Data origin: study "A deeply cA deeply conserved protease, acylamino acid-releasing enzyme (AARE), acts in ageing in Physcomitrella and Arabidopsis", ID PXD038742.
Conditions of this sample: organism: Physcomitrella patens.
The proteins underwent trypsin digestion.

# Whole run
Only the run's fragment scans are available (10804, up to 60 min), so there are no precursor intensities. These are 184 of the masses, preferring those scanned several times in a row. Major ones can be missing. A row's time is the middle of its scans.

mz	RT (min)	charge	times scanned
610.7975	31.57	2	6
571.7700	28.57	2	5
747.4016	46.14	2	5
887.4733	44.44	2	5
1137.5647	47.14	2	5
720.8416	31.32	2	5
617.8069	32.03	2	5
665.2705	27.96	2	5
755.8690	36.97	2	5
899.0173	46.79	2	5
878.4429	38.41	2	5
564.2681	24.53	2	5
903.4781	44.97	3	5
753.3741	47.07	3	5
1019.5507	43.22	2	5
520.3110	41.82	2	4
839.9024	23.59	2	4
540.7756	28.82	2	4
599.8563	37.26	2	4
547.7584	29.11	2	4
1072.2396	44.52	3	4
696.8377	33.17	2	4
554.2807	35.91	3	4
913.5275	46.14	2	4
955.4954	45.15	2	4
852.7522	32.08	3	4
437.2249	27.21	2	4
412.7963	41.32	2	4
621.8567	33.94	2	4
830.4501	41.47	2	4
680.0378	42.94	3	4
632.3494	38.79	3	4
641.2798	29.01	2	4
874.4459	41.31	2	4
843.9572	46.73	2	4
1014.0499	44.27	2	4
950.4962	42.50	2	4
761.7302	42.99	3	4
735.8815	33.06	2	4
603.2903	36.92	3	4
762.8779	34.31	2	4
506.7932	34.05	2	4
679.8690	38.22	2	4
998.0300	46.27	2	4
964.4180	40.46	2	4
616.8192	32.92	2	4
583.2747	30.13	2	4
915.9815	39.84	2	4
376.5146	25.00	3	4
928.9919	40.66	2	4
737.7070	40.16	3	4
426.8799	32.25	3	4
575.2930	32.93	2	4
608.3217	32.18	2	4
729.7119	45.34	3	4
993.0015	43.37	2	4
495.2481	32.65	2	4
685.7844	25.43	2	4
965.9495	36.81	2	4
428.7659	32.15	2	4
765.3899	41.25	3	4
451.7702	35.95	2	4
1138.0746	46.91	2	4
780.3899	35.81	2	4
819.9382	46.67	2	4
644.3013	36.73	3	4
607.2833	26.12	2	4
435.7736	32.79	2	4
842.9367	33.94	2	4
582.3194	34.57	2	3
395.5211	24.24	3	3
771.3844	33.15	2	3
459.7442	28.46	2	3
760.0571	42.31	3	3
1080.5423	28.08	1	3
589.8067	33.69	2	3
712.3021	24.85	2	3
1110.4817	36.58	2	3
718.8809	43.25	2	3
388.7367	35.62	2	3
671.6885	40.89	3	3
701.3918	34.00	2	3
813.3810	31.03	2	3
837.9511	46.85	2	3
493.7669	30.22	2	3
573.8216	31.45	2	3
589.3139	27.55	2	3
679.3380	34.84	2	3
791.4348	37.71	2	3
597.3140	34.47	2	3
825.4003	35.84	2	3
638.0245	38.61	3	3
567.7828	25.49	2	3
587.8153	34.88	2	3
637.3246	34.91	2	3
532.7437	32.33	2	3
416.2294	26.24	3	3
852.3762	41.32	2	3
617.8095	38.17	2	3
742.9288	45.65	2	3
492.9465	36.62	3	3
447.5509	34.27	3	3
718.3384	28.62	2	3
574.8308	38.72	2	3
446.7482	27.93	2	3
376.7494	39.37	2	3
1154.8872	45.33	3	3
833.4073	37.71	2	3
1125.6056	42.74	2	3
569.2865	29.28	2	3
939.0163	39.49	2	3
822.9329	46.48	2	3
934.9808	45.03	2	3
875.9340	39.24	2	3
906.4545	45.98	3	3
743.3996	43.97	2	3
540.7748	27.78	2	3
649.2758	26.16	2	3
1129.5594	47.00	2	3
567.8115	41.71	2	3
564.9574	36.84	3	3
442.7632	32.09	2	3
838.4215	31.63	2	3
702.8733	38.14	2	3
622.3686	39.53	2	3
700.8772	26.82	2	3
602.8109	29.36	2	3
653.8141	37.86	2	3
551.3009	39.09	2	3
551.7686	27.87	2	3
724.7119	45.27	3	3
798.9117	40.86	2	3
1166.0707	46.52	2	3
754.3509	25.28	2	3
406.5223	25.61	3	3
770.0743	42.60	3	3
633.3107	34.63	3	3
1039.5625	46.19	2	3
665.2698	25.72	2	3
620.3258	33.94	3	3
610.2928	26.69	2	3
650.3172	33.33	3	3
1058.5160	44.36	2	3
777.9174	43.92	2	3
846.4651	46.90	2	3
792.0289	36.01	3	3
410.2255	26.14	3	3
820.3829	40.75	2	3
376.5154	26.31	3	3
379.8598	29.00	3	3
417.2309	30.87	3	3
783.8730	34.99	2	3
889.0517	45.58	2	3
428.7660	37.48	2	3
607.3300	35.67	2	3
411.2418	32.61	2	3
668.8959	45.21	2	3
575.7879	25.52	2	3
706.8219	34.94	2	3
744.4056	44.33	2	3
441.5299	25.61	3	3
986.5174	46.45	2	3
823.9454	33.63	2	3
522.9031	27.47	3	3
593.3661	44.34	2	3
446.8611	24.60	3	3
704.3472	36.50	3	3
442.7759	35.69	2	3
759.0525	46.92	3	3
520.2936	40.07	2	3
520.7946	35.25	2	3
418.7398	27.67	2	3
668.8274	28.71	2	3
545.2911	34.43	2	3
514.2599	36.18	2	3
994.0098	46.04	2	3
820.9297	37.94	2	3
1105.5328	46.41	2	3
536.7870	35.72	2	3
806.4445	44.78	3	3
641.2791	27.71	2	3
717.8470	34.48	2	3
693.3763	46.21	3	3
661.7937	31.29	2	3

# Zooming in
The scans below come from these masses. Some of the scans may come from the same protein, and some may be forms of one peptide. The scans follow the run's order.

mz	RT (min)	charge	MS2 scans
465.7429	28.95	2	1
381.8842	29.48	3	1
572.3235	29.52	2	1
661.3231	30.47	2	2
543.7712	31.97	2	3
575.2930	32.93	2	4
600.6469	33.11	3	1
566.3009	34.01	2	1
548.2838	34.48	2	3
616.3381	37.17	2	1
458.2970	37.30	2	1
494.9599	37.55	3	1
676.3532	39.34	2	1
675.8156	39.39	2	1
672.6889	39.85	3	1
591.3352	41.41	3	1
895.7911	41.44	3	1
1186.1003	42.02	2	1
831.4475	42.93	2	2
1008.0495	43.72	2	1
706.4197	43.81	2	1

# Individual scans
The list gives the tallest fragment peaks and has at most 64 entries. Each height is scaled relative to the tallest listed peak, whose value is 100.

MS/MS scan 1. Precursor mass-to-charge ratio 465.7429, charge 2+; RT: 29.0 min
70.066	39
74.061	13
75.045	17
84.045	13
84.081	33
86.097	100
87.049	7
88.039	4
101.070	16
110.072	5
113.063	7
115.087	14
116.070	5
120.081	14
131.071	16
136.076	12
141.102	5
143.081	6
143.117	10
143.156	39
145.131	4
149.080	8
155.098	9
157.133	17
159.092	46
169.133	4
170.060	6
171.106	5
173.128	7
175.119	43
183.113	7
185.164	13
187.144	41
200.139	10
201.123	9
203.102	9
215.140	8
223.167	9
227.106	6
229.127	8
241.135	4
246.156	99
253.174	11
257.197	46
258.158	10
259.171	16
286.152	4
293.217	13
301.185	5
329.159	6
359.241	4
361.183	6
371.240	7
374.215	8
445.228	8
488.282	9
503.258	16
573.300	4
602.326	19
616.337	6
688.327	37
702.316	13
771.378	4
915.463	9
Marked peaks: imm. W 159.092, y(1)+ 175.119, y(5)+ 602.326, y(4)+ 503.258, imm. Q 101.070, a(2)+ 115.087, imm. E-H2O 84.045, y(3)+ 374.215, b(2)+ 143.081, b(3)+ 329.159, y(6)-NH3+ 771.378, y(2)-NH3+ 286.152
Plausible peptides: {"AAWVEAQR": "99%"}
Source protein: ABC transporter domain-containing protein (LOC112272775, A0A2K1IYS4, Physcomitrium patens)

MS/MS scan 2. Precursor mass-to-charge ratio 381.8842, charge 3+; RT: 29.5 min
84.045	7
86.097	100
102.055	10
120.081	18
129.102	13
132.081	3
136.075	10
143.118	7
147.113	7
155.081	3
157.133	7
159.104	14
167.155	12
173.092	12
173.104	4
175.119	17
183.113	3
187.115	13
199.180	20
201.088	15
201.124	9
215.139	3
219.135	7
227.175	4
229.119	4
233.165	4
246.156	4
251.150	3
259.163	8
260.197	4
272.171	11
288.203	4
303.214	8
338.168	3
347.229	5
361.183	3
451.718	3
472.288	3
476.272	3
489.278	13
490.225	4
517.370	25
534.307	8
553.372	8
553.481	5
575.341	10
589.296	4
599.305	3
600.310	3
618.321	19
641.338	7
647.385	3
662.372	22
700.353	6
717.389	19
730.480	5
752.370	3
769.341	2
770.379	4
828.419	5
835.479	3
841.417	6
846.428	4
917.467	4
Marked peaks: imm. L/I 86.097, a(2)+ 199.180, y(5)+ 618.321, y(6)+ 717.389, y(1)-H2O+ 129.102, y(4)+ 489.278, imm. E 102.055, y(2)+ 303.214, y(1)+ 147.113, imm. E-H2O 84.045, y(7)-H2O+ 828.419, y(8)+ 917.467, b(2)+ 227.175, y(7)+ 846.428, y(5)-H2O+ 600.310
Plausible peptides: {"LLAEVEADRK": "99%"}
Source protein: RRM domain-containing protein (LOC112282623, A0A2K1LBV4, Physcomitrium patens)

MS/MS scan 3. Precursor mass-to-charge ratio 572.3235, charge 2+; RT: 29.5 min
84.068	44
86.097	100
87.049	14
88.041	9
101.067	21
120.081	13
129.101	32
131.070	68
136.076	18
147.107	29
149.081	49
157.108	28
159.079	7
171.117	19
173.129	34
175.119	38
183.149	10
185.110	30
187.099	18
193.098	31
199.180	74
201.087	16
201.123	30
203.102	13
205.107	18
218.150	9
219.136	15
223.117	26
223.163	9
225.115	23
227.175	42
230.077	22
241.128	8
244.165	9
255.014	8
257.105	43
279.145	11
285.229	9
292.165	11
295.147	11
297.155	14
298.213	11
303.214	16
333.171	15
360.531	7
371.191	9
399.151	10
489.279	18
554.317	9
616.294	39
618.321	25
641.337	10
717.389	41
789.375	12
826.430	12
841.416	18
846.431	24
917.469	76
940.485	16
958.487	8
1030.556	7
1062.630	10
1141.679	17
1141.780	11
Same neutral mass as scan 2, in a different charge state and at about the same time. Shared peaks include that scan's b(2)+, y(2)+, y(4)+, y(5)+, y(6)+, y(7)+ and y(8)+.
Marked peaks: imm. L/I 86.097, y(8)+ 917.469, a(2)+ 199.180, b(2)+ 227.175, y(6)+ 717.389, y(1)-H2O+ 129.101, y(5)+ 618.321, y(7)+ 846.431, y(4)+ 489.279, y(2)+ 303.214, b(3)+ 298.213, imm. D 88.041, y(9)+ 1030.556
Plausible peptides: {"LLAEVEADRK": "99%"}
Source protein: RRM domain-containing protein (LOC112282623, A0A2K1LBV4, Physcomitrium patens)

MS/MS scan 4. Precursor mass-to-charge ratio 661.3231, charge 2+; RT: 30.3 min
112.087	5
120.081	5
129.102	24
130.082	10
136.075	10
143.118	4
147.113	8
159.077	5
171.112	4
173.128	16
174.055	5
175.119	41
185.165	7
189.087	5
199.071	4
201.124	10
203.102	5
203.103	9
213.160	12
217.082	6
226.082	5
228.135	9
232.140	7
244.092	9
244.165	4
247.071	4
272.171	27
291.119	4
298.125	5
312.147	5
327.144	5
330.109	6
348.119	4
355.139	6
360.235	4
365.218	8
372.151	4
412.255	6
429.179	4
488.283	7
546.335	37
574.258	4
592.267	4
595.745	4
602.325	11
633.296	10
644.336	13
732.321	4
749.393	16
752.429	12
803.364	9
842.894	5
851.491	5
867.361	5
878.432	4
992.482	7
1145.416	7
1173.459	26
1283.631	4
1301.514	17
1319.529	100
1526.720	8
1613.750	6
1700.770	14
Marked peaks: y(1)-H2O+ 129.102, a(2)+ 173.128, y(7)+ 749.393, y(6)+ 602.325, b(2)+ 201.124, y(1)+ 147.113, y(5)+ 488.283, y(9)+ 992.482, imm. F 120.081, y(8)+ 878.432
Plausible peptides: {"LSENEFNGNAVK": "90%"}
Source protein: RRM domain-containing protein (LOC112282623, A0A2K1LBV4, Physcomitrium patens)

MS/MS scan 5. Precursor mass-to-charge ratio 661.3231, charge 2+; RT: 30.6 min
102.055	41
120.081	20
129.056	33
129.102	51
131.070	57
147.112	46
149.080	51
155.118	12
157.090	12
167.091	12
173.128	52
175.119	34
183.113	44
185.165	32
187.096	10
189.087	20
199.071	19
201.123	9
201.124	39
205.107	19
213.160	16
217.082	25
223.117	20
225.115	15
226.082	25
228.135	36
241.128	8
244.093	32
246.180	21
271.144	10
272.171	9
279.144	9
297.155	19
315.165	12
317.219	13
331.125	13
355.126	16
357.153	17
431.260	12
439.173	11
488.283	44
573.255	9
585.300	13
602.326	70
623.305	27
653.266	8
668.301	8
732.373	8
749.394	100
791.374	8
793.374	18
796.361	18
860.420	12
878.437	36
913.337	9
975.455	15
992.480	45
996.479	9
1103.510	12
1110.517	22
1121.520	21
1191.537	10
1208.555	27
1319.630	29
The same precursor as scan 4 and at about the same time. The peaks in common include scan 4's b(2)+, y(1)+, y(5)+, y(6)+, y(7)+, y(8)+ and y(9)+.
Marked peaks: y(7)+ 749.394, y(6)+ 602.326, a(2)+ 173.128, y(1)-H2O+ 129.102, y(1)+ 147.112, y(9)+ 992.480, y(5)+ 488.283, b(2)-H2O+ 183.113, imm. E 102.055, b(2)+ 201.124, y(8)+ 878.437, int. EN 244.093, y(11)+ 1208.555, int. SE 217.082, int. EN-H2O 226.082, y(10)+ 1121.520, y(2)+ 246.180, int. SE-CO 189.087, imm. F 120.081, int. SE-H2O 199.071, int. NGNA 357.153, y(9)-NH3+ 975.455, y(3)+ 317.219, int. SEN 331.125, y(6)-NH3+ 585.300, y(8)-H2O+ 860.420, y(10)-H2O+ 1103.510, y(4)+ 431.260, y(11)-NH3+ 1191.537, b(5)+ 573.255, y(7)-NH3+ 732.373
Plausible peptides: {"LSENEFNGNAVK": "99%"}
Source protein: RRM domain-containing protein (LOC112282623, A0A2K1LBV4, Physcomitrium patens)

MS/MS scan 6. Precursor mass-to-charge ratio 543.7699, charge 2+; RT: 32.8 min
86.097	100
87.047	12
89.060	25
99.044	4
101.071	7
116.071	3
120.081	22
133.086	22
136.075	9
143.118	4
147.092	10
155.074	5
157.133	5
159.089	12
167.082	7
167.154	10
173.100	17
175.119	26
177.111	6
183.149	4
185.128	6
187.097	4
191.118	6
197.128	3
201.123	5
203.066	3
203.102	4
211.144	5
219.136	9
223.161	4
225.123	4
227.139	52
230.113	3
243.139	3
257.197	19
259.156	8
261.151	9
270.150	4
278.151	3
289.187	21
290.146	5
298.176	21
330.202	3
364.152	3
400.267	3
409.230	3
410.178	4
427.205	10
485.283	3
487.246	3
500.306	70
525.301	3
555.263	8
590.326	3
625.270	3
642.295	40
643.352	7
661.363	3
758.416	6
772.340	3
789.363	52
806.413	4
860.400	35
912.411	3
Marked peaks: imm. L/I 86.097, y(6)+ 789.363, b(2)+ 227.139, y(5)+ 642.295, y(7)+ 860.400, y(1)+ 175.119, imm. F 120.081, b(3)+ 298.176, y(3)+ 427.205, y(4)+ 555.263, imm. Q 101.071, int. LA 185.128, y(2)+ 290.146, int. LA-CO 157.133, y(3)-NH3+ 410.178, y(5)-NH3+ 625.270, y(6)-NH3+ 772.340, b(8)+ 912.411, y(8)++ 487.246
Plausible peptides: {"[+42.0106]-ALAFSQHDR": "99%"}
Source protein: Uncharacterized protein (LOC112293626, A0A2K1J972, Physcomitrium patens)

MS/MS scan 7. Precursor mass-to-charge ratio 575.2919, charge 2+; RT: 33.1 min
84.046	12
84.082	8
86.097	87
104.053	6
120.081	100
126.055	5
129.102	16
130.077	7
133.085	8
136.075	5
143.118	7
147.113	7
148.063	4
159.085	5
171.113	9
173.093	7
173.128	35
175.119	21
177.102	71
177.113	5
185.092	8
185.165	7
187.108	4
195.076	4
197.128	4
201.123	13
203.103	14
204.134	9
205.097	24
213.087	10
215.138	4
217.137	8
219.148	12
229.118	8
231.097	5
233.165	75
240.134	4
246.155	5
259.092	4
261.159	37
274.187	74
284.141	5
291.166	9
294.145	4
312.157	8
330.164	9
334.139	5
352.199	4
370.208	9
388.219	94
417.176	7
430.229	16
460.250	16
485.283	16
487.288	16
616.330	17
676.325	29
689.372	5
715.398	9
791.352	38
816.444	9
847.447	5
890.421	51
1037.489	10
Marked peaks: imm. F 120.081, y(4)+ 388.219, a(2)+ 177.102, b(2)+ 205.097, y(6)+ 616.330, y(5)+ 487.288, y(1)-H2O+ 129.102, imm. E-H2O 84.046, y(4)-H2O+ 370.208, y(3)+ 291.166, y(7)+ 715.398, y(8)+ 816.444, y(2)+ 204.134, int. ETV 330.164, int. ETV-H2O 312.157, imm. K-NH3 84.082, b(4)-H2O+ 417.176, y(1)+ 147.113, b(3)+ 334.139, y(2)-NH3+ 187.108
Plausible peptides: {"GFETVEVPSGK": "99%"}
Source protein: Peroxiredoxin (PHYPA_025399, A9S0X9, Physcomitrium patens)
Probably co-isolated: IFVDTDADVR/2 at m/z 575.79, with y(1)+ 175.119, b(2)+ 261.159, y(2)+ 274.187, y(4)+ 460.250, y(6)+ 676.325, y(7)+ 791.352, y(8)+ 890.421, y(9)+ 1037.489

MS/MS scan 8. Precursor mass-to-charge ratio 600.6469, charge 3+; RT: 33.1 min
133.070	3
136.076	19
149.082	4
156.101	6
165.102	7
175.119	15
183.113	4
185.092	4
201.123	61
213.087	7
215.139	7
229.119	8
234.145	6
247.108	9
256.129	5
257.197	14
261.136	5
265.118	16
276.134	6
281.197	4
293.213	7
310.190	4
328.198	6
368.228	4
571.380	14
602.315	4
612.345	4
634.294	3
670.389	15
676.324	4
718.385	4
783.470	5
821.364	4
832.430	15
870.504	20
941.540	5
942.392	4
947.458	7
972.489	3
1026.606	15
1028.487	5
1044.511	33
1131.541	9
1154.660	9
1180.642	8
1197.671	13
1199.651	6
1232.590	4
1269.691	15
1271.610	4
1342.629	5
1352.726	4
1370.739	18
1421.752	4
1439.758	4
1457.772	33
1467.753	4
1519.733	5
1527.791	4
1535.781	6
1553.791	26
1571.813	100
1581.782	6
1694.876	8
Marked peaks: y(14)+ 1571.813, a(2)+ 201.123, y(13)+ 1457.772, y(14)-H2O+ 1553.791, y(12)+ 1370.739, y(9)+ 1026.606, y(6)+ 670.389, y(11)+ 1269.691, y(1)+ 175.119, b(2)+ 229.119, y(7)+ 783.470, y(3)-NH3+ 368.228, int. PS 185.092, y(13)-H2O+ 1439.758, y(12)-H2O+ 1352.726
Plausible peptides: {"DINSTNESRLPSTPIR": "99%"}
Source protein: RRM domain-containing protein (LOC112282623, A0A2K1LBV4, Physcomitrium patens)

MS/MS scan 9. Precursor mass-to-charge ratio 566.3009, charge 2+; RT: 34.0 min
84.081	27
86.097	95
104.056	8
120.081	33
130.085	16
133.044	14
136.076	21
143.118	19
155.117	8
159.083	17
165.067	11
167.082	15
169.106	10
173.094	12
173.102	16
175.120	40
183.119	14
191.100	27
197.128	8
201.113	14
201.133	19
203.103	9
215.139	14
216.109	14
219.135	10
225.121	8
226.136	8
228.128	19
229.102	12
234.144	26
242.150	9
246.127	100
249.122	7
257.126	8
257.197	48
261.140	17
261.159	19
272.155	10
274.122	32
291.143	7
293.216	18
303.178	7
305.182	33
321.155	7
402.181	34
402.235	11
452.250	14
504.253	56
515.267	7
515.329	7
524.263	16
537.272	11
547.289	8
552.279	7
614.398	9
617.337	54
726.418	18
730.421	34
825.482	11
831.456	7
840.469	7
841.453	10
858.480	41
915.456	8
Marked peaks: a(2)+ 246.127, imm. L/I 86.097, y(5)+ 504.253, y(6)+ 617.337, y(8)+ 858.480, y(1)+ 175.120, y(7)+ 730.421, b(3)+ 402.181, b(2)+ 274.122, a(1)+ 133.044, y(8)-NH3+ 841.453, int. IQ 242.150, y(8)-H2O+ 840.469, b(4)+ 515.267
Plausible peptides: {"C[+57.0215]IQILGASNR": "99%"}
Source protein: Large ribosomal subunit protein uL14c (rpl14, Q6YXL0, Physcomitrium patens)

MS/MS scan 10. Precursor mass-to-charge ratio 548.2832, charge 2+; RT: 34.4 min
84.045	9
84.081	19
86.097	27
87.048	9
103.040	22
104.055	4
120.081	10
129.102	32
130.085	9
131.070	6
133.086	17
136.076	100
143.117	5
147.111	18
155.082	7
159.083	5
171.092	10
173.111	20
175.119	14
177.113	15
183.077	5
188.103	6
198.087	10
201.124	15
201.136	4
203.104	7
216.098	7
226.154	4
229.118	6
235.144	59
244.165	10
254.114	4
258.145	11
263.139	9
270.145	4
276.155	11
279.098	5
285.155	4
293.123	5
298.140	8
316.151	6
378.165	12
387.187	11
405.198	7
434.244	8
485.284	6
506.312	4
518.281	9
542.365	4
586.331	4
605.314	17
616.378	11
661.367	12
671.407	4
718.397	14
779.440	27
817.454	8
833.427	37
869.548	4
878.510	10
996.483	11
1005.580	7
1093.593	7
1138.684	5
Marked peaks: imm. Y 136.076, a(2)+ 235.144, y(7)+ 833.427, y(1)-H2O+ 129.102, imm. L/I 86.097, imm. K-NH3 84.081, y(1)+ 147.111, y(5)+ 605.314, int. LS 201.124, y(6)+ 718.397, b(3)+ 378.165, y(3)-H2O+ 387.187, y(2)+ 276.155, y(2)-H2O+ 258.145, y(8)+ 996.483, imm. E-H2O 84.045, y(1)-NH3+ 130.085, b(2)+ 263.139, y(4)+ 518.281, int. DLS-H2O 298.140, y(3)+ 405.198, int. DL 229.118, int. DLS 316.151, int. YD 279.098
Plausible peptides: {"VYDLSLEEK": "99%"}
Source protein: RRM domain-containing protein (LOC112282623, A0A2K1LBV4, Physcomitrium patens)

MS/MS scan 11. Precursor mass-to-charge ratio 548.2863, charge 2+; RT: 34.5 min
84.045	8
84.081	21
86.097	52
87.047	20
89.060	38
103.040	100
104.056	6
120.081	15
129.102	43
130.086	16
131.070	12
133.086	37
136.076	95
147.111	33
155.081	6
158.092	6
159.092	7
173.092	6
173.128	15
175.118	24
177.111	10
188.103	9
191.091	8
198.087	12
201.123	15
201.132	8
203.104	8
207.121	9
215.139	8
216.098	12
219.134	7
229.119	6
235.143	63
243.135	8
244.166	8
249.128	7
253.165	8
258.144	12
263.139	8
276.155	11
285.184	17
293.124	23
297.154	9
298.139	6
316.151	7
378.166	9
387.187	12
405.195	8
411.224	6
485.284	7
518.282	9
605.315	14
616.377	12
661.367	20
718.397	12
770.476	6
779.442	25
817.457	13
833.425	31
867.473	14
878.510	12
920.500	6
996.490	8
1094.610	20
Same precursor as scan 10 and at about the same time. Shared peaks include that scan's y(1)+, y(2)+, y(3)+, y(4)+, y(5)+, y(6)+, y(7)+ and y(8)+.
Marked peaks: imm. Y 136.076, a(2)+ 235.143, imm. L/I 86.097, y(1)-H2O+ 129.102, y(1)+ 147.111, y(7)+ 833.425, imm. K-NH3 84.081, y(1)-NH3+ 130.086, y(5)+ 605.315, y(6)+ 718.397, y(2)-H2O+ 258.144, y(3)-H2O+ 387.187, y(2)+ 276.155, b(3)+ 378.166, y(4)+ 518.282, b(2)+ 263.139, y(3)+ 405.195, imm. E-H2O 84.045, y(8)+ 996.490, int. DLS 316.151, int. DLS-H2O 298.139
Plausible peptides: {"VYDLSLEEK": "90%"}
Source protein: RRM domain-containing protein (LOC112282623, A0A2K1LBV4, Physcomitrium patens)

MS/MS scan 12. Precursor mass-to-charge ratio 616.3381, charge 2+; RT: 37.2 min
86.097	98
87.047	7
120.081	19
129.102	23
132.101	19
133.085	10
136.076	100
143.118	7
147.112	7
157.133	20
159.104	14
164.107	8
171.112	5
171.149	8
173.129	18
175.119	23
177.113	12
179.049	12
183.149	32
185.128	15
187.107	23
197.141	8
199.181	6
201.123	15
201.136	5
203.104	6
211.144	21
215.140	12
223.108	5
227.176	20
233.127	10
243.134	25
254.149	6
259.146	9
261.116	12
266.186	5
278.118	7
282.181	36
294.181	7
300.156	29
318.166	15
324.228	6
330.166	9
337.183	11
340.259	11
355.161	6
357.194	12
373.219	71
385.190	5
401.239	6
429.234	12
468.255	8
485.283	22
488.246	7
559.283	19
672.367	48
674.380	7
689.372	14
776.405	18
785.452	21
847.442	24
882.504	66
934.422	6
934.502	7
Marked peaks: imm. Y 136.076, imm. L/I 86.097, y(3)+ 373.219, y(8)+ 882.504, y(6)+ 672.367, int. PI-CO 183.149, int. LAD 300.156, b(2)+ 187.107, y(1)+ 175.119, y(7)+ 785.452, int. PI 211.144, int. IL 227.176, int. LA-CO 157.133, y(5)+ 559.283, int. LA 185.128, y(4)+ 488.246, int. IL-CO 199.181, int. PIL 324.228
Plausible peptides: {"VSYPILADPTR": "99%"}
Source protein: Peroxiredoxin (PHYPA_025399, A9S0X9, Physcomitrium patens)

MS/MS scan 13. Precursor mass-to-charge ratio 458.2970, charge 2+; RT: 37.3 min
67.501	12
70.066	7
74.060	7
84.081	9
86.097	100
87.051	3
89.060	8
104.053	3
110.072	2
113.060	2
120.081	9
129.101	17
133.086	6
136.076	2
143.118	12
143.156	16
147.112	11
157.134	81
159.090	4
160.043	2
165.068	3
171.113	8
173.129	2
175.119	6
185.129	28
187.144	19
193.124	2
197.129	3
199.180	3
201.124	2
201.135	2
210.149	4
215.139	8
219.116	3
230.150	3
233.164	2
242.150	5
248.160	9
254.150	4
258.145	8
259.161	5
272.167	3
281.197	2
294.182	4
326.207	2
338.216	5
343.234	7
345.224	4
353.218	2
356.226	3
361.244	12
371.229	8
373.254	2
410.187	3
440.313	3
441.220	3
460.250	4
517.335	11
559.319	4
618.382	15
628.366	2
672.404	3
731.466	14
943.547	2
Marked peaks: imm. L/I 86.097, a(2)+ 157.134, b(2)+ 185.129, int. LT-CO 187.144, y(1)-H2O+ 129.101, y(6)+ 618.382, y(7)+ 731.466, y(3)+ 361.244, y(1)+ 147.112, y(5)+ 517.335, y(2)+ 248.160, imm. K-NH3 84.081, int. LTGV 371.229, int. TGV 258.145, int. LT 215.139, imm. T 74.060, y(3)-H2O+ 343.234, int. LT-H2O 197.129, y(2)-H2O+ 230.150
Plausible peptides: {"AILTGVLTK": "99%"}
Source protein: RRM domain-containing protein (LOC112282623, A0A2K1LBV4, Physcomitrium patens)

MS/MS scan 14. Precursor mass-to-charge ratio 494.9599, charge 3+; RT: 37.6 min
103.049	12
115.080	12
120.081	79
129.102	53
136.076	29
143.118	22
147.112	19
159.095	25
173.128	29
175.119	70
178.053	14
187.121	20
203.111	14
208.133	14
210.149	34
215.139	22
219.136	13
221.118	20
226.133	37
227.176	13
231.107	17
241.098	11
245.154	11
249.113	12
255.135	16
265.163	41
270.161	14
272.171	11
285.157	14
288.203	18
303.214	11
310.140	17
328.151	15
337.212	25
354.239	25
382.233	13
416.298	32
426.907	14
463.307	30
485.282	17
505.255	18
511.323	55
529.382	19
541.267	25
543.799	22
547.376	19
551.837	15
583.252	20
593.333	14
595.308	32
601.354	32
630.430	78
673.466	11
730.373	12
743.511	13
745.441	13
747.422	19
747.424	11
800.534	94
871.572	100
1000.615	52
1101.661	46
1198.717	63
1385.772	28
Marked peaks: y(8)+ 871.572, y(7)+ 800.534, y(5)+ 630.430, y(1)+ 175.119, y(11)+ 1198.717, y(9)+ 1000.615, y(10)+ 1101.661, y(3)+ 416.298, a(2)+ 143.118, y(4)+ 529.382, int. PTE-H2O 310.140, int. PTE 328.151, b(3)+ 285.157, y(6)+ 743.511, y(2)+ 303.214
Plausible peptides: {"LGNPTEAGITILKR": "99%"}
Source protein: PsbP C-terminal domain-containing protein (LOC112278852, A0A2K1L2L6, Physcomitrium patens)

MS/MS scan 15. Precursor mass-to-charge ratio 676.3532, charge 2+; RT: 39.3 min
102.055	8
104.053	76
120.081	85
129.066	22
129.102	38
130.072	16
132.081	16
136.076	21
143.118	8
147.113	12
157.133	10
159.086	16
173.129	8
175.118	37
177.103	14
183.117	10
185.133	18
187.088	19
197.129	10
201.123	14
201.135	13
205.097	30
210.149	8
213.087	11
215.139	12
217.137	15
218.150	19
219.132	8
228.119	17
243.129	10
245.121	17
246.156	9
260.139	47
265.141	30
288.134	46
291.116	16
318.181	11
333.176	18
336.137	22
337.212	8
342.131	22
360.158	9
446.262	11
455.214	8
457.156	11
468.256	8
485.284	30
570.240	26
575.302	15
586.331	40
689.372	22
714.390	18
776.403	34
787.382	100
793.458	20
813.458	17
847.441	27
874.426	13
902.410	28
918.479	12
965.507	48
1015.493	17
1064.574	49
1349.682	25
Marked peaks: y(9)+ 1064.574, y(8)+ 965.507, a(2)+ 260.139, b(2)+ 288.134, y(1)+ 175.118, imm. Y 136.076, y(6)+ 793.458
Plausible peptides: {"TWVGDQTLLYR": "90%"}
Source protein: PsbP C-terminal domain-containing protein (LOC112278852, A0A2K1L2L6, Physcomitrium patens)
Probably co-isolated: FGMLDPDEIDAK/2 at m/z 675.82, with y(1)+ 147.113, b(2)+ 205.097, y(2)+ 218.150, y(3)+ 333.176, b(3)+ 336.137, y(4)+ 446.262, y(5)+ 575.302, y(7)+ 787.382, y(8)+ 902.410, y(9)+ 1015.493

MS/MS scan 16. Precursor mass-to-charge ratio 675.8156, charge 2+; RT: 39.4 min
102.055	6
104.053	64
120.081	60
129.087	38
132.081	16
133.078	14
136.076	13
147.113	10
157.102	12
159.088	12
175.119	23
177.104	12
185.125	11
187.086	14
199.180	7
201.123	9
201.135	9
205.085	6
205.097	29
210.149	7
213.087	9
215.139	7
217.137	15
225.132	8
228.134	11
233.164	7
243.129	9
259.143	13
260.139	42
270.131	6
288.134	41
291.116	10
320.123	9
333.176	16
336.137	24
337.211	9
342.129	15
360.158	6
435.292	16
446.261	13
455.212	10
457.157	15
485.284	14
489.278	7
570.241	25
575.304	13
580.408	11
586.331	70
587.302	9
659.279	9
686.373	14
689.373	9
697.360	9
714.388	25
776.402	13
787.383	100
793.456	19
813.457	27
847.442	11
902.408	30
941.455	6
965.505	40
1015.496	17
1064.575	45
Marked peaks: y(7)+ 787.383, imm. M 104.053, imm. F 120.081, y(8)+ 902.408, b(2)+ 205.097, int. PDEID 570.241, b(3)+ 336.137, y(9)+ 1015.496, y(3)+ 333.176, int. PDE 342.129, int. DPDE 457.157, b(2)-H2O+ 187.086, y(4)+ 446.261, y(5)+ 575.304, a(2)+ 177.104, y(1)+ 147.113, int. PDEI 455.212, y(2)-NH3+ 201.123, imm. E 102.055, int. MLD 360.158
Plausible peptides: {"FGMLDPDEIDAK": "99%"}
Source protein: Peroxiredoxin (PHYPA_025399, A9S0X9, Physcomitrium patens)

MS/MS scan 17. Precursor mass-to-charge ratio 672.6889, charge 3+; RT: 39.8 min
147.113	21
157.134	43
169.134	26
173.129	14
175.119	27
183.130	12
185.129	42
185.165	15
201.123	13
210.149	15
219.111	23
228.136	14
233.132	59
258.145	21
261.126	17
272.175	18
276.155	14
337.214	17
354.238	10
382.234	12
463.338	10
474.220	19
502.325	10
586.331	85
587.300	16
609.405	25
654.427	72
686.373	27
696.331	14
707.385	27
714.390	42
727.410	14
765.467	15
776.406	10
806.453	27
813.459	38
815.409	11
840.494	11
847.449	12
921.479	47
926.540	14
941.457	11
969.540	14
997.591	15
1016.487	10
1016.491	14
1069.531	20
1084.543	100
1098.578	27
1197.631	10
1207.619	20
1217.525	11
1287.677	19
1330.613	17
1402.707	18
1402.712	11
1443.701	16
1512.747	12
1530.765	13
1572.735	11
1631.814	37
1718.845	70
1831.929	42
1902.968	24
Marked peaks: y(14)+ 1718.845, a(2)+ 157.134, b(2)+ 185.129, y(15)+ 1831.929, y(13)+ 1631.814, y(16)+ 1902.968, y(1)+ 147.113, y(2)-H2O+ 258.145, y(10)+ 1287.677, y(11)+ 1402.707, y(2)+ 276.155, y(12)+ 1530.765, y(12)-H2O+ 1512.747, y(4)+ 502.325
Plausible peptides: {"LALSTQDEEERIELLEK": "99%"}
Source protein: RRM domain-containing protein (LOC112282623, A0A2K1LBV4, Physcomitrium patens)
Probably co-isolated: M[+15.9949]IYDVNSALFR/2 at m/z 672.84, with y(1)+ 175.119, b(2)+ 261.126, y(6)+ 707.385, y(7)+ 806.453, y(8)+ 921.479, y(9)+ 1084.543, y(10)+ 1197.631

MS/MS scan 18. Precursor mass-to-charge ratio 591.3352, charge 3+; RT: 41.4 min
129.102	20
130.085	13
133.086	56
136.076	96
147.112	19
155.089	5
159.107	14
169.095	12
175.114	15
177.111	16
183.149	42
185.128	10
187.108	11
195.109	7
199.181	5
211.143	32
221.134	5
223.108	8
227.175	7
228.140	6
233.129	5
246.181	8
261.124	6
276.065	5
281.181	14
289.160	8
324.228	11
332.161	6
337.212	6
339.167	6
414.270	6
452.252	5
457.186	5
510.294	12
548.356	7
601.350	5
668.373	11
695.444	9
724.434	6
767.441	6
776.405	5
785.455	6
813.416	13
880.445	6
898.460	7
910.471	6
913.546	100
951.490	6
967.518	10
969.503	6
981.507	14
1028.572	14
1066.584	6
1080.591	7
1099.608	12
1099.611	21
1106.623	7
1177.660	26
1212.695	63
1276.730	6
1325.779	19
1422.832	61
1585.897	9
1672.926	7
Relative to scan 12, the neutral mass is about 540.32 Da heavier. Shared peaks include scan 12's b(2)+. Shifted by that mass: scan 12's y(3)+ to 913.546 (y(8)+ here), y(4)+ to 1028.572 (y(9)+ here), y(5)+ to 1099.611 (y(10)+ here), y(6)+ to 1212.695 (y(11)+ here), y(7)+ to 1325.779 (y(12)+ here).
Marked peaks: y(8)+ 913.546, imm. Y 136.076, y(11)+ 1212.695, y(13)+ 1422.832, int. PI-CO 183.149, int. PI 211.143, y(10)+ 1099.611, y(1)-H2O+ 129.102, y(12)+ 1325.779, y(1)+ 147.112, y(9)+ 1028.572, y(1)-NH3+ 130.085, b(2)-H2O+ 169.095, int. PILAD 510.294, b(2)+ 187.108, int. PTRELA 668.373, int. PIL 324.228, int. LA 185.128, y(14)+ 1585.897, y(2)+ 246.181, y(15)+ 1672.926, int. IL 227.175, int. YP 261.124, b(3)-H2O+ 332.161, int. YP-CO 233.129, int. IL-CO 199.181
Plausible peptides: {"VSYPILADPTRELAVK": "99%"}
Source protein: Peroxiredoxin (PHYPA_025399, A9S0X9, Physcomitrium patens)

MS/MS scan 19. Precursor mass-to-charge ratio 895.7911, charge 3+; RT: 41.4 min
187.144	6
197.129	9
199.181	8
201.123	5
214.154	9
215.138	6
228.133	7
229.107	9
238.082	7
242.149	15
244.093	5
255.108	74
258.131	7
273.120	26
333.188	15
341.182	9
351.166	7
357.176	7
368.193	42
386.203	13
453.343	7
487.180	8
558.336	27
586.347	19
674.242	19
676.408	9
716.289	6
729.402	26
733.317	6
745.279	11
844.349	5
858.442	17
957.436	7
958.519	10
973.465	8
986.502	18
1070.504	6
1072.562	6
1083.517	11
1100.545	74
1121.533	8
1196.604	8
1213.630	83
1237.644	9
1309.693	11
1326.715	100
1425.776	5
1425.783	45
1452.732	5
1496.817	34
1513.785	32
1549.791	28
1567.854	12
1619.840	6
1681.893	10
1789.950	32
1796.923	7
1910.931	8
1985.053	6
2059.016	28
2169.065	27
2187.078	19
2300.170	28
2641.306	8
Marked peaks: y(12)+ 1326.715, y(11)+ 1213.630, y(10)+ 1100.545, b(3)-H2O+ 255.108, y(13)+ 1425.783, b(4)-H2O+ 368.193, y(14)+ 1496.817, y(21)+ 2300.170, y(19)+ 2059.016, y(5)+ 558.336, y(20)-H2O+ 2169.065, b(3)+ 273.120, y(7)+ 729.402, y(20)+ 2187.078, y(9)+ 986.502, y(8)+ 858.442, y(3)+ 333.188, b(4)+ 386.203, y(15)+ 1567.854, y(10)-NH3+ 1083.517, y(12)-NH3+ 1309.693, y(16)+ 1681.893, int. TI-H2O 197.129, y(11)-NH3+ 1196.604, y(17)+ 1796.923, int. IN 228.133, int. TI-CO 187.144, int. TI 215.138
Plausible peptides: {"NGTIIQFDDNAAVIINQEGNPKGTR": "99%"}
Source protein: Large ribosomal subunit protein uL14c (rpl14, Q6YXL0, Physcomitrium patens)
Probably co-isolated: AAVPSGASTGVYEALELR/2 at m/z 895.97, with b(3)+ 242.149, y(11)+ 1237.644, y(14)+ 1452.732, y(15)+ 1549.791

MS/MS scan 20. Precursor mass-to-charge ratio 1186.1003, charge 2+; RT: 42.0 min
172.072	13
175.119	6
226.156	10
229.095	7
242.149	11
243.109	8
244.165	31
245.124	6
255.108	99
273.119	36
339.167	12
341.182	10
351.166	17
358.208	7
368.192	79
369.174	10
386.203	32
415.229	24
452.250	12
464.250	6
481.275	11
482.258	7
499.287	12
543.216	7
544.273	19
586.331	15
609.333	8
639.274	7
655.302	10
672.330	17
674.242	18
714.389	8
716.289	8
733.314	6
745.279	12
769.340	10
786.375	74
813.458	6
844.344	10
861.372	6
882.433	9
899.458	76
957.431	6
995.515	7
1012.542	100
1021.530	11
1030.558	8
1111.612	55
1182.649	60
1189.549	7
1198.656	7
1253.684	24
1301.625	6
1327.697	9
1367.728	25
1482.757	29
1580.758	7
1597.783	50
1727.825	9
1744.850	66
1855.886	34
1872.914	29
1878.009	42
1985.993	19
Compared with scan 19, the neutral mass is about 314.17 Da lighter. Recurring here: that scan's b(3)+ and b(4)+. Moved by the same mass: scan 19's y(5)+ to 244.165 (y(2)+ here), y(7)+ to 415.229 (y(4)+ here), y(8)+ to 544.273 (y(5)+ here), y(9)+ to 672.330 (y(6)+ here), y(10)+ to 786.375 (y(7)+ here).
Marked peaks: y(9)+ 1012.542, b(3)-H2O+ 255.108, b(4)-H2O+ 368.192, y(8)+ 899.458, y(7)+ 786.375, y(16)+ 1744.850, y(11)+ 1182.649, y(10)+ 1111.612, y(15)+ 1597.783, b(3)+ 273.119, y(17)-NH3+ 1855.886, b(4)+ 386.203, y(2)+ 244.165, y(17)+ 1872.914, y(14)+ 1482.757, y(13)+ 1367.728, y(12)+ 1253.684, y(4)+ 415.229, y(5)+ 544.273, y(18)+ 1985.993, y(6)+ 672.330, b(2)+ 172.072, b(5)+ 499.287, int. IQ 242.149, b(5)-H2O+ 481.275, y(6)-NH3+ 655.302, y(3)-NH3+ 341.182, y(7)-NH3+ 769.340, b(4)-NH3+ 369.174, y(2)-H2O+ 226.156, y(16)-NH3+ 1727.825, y(8)-NH3+ 882.433, int. NQ 243.109, b(6)-H2O+ 609.333, b(11)+ 1189.549, y(3)+ 358.208, b(5)-NH3+ 482.258, y(9)-NH3+ 995.515, y(15)-NH3+ 1580.758, a(3)+ 245.124
Plausible peptides: {"NGTIIQFDDNAAVIINQEGNPK": "99%"}
Source protein: Large ribosomal subunit protein uL14c (rpl14, Q6YXL0, Physcomitrium patens)

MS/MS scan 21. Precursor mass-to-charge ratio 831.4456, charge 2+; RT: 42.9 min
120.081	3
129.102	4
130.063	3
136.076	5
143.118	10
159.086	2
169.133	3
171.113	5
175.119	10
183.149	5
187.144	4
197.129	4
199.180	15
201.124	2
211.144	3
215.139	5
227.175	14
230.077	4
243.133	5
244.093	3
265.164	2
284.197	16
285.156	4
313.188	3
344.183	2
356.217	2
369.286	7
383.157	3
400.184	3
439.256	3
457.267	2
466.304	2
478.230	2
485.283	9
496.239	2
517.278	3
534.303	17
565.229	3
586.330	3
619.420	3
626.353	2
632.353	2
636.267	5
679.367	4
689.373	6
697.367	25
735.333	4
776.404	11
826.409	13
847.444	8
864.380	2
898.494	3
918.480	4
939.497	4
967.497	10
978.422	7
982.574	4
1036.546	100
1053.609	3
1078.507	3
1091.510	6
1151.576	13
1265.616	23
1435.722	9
Marked peaks: y(8)+ 1036.546, y(5)+ 697.367, y(10)+ 1265.616, y(4)+ 534.303, b(3)+ 284.197, a(2)+ 199.180, b(2)+ 227.175, y(6)+ 826.409, y(9)+ 1151.576, y(1)+ 175.119, int. LG-CO 143.118, y(12)+ 1435.722, int. PI-CO 183.149, imm. Y 136.076, int. LG 171.113, int. IE 243.133, y(7)+ 939.497, int. ND 230.077, int. GIN 285.156, int. PV 197.129, int. GIND 400.184, int. PV-CO 169.133, int. PI 211.144, y(4)-NH3+ 517.278, b(6)+ 626.353
Plausible peptides: {"LLGINDPIEYPVYR": "99%"}
Source protein: Uncharacterized protein (LOC112293626, A0A2K1J972, Physcomitrium patens)
Probably co-isolated: LTIELINEVAC[+57.0215]EEK/2 at m/z 830.93, with b(2)+ 215.139, b(4)+ 457.267, y(4)+ 565.229, y(5)+ 636.267, y(6)+ 735.333, y(7)+ 864.380, y(8)+ 978.422, y(9)+ 1091.510

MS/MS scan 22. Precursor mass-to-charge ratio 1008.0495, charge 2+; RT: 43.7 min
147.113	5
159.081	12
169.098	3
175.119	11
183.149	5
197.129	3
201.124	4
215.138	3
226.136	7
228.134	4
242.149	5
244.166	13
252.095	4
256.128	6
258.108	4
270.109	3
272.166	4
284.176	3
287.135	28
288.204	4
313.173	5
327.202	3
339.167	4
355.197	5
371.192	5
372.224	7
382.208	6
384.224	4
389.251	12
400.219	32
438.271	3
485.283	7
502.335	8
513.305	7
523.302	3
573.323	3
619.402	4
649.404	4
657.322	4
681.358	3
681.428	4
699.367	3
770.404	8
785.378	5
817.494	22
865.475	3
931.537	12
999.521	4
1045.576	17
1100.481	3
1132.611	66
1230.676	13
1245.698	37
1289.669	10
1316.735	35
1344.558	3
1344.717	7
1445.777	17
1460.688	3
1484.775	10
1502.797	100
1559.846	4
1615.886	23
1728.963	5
Marked peaks: y(14)+ 1502.797, y(10)+ 1132.611, y(11)+ 1245.698, y(12)+ 1316.735, b(4)+ 400.219, b(3)+ 287.135, y(15)+ 1615.886, y(7)+ 817.494, y(9)+ 1045.576, y(13)+ 1445.777, y(3)+ 389.251, y(8)+ 931.537, y(1)+ 175.119, y(14)-H2O+ 1484.775, y(4)+ 502.335, b(8)+ 770.404, b(5)+ 513.305, y(3)-NH3+ 372.224, b(4)-H2O+ 382.208, int. QL 242.149, y(16)+ 1728.963, int. IGEA 371.192, int. IS 201.124, y(2)+ 288.204, y(5)+ 649.404, int. GEA 258.108, int. PA 169.098, b(7)+ 699.367, b(7)-H2O+ 681.358, int. IT 215.138, b(3)-NH3+ 270.109, int. IT-H2O 197.129, b(9)-H2O+ 865.475
Plausible peptides: {"SAQLIGEAISNNPAFITLR": "99%"}
Source protein: Prohibitin (LOC112283936, A0A7I4DYE0, Physcomitrium patens)

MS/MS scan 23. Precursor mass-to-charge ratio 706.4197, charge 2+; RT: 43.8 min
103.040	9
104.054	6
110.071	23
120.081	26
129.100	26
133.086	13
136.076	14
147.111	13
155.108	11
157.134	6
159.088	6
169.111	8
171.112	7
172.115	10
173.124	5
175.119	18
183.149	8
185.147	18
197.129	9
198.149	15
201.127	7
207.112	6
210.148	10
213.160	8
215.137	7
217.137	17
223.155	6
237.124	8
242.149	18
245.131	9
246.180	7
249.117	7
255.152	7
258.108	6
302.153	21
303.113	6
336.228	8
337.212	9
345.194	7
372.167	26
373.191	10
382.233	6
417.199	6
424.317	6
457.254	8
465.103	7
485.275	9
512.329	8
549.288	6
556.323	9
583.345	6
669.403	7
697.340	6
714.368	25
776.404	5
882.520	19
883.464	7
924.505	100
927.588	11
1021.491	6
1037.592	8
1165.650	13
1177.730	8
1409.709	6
Marked peaks: b(3)+ 372.167, imm. H 110.071, imm. Y 136.076, y(1)+ 147.111, y(9)+ 927.588, y(10)-NH3++ 512.329, y(11)+ 1177.730, b(8)+ 883.464, y(2)+ 246.180, a(2)+ 207.112
Plausible peptides: {"YAHIGDIIIAVVK": "99%"}
Source protein: Large ribosomal subunit protein uL14c (rpl14, Q6YXL0, Physcomitrium patens)
Probably co-isolated: AGELSAAELENLM[+15.9949]VIVANPR/3 at m/z 705.04, with y(1)+ 175.119, b(3)+ 258.108, y(4)+ 457.254, y(5)+ 556.323, y(6)+ 669.403

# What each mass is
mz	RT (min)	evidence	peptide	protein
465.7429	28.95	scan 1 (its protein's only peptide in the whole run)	AAWVEAQR	ABC transporter domain-containing protein (A0A2K1IYS4) (rests on one peptide)
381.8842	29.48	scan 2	LLAEVEADRK	RRM domain-containing protein (A0A2K1LBV4)
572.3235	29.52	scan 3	LLAEVEADRK	RRM domain-containing protein (A0A2K1LBV4)
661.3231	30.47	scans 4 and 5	LSENEFNGNAVK	RRM domain-containing protein (A0A2K1LBV4)
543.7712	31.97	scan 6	[+42.0106]-ALAFSQHDR	Uncharacterized protein (A0A2K1J972)
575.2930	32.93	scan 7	GFETVEVPSGK	Peroxiredoxin (A9S0X9)
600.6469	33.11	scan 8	DINSTNESRLPSTPIR	RRM domain-containing protein (A0A2K1LBV4)
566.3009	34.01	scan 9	C[+57.0215]IQILGASNR	rpl14
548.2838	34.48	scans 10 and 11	VYDLSLEEK	RRM domain-containing protein (A0A2K1LBV4)
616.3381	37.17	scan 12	VSYPILADPTR	Peroxiredoxin (A9S0X9)
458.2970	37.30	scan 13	AILTGVLTK	RRM domain-containing protein (A0A2K1LBV4)
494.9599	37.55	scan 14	LGNPTEAGITILKR	PsbP C-terminal domain-containing protein (A0A2K1L2L6)
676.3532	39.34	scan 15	TWVGDQTLLYR	PsbP C-terminal domain-containing protein (A0A2K1L2L6)
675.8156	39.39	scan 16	FGMLDPDEIDAK	Peroxiredoxin (A9S0X9)
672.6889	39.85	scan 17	LALSTQDEEERIELLEK	RRM domain-containing protein (A0A2K1LBV4)
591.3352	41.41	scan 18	VSYPILADPTRELAVK	Peroxiredoxin (A9S0X9)
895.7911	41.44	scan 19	NGTIIQFDDNAAVIINQEGNPKGTR	rpl14
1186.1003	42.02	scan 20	NGTIIQFDDNAAVIINQEGNPK	rpl14
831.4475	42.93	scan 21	LLGINDPIEYPVYR	Uncharacterized protein (A0A2K1J972)
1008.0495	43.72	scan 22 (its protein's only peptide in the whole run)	SAQLIGEAISNNPAFITLR	Prohibitin (A0A7I4DYE0) (rests on one peptide)
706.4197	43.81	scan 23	YAHIGDIIIAVVK	rpl14

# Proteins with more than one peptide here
- Scans 2, 3, 4, 5, 8, 10, 11, 13 and 17: 6 peptides of RRM domain-containing protein (LOC112282623, A0A2K1LBV4, Physcomitrium patens). These scans cover residues 101-119, 264-291, 431-447 and 509-517 of its 523 residues.
- Scans 6 and 21: 2 peptides of Uncharacterized protein (LOC112293626, A0A2K1J972, Physcomitrium patens). These scans cover residues 2-10 and 398-411 of its 467 residues.
- Scans 7, 12, 16 and 18: 4 peptides of Peroxiredoxin (PHYPA_025399, A9S0X9, Physcomitrium patens). These scans cover residues 93-120 and 200-210 of its 222 residues.
- Scans 9, 19, 20 and 23: 4 peptides of Large ribosomal subunit protein uL14c (rpl14, Q6YXL0, Physcomitrium patens). These scans cover residues 21-30, 32-44 and 73-97 of its 122 residues.
- Scans 14 and 15: 2 peptides of PsbP C-terminal domain-containing protein (LOC112278852, A0A2K1L2L6, Physcomitrium patens). These scans cover residues 133-143 and 201-214 of its 301 residues.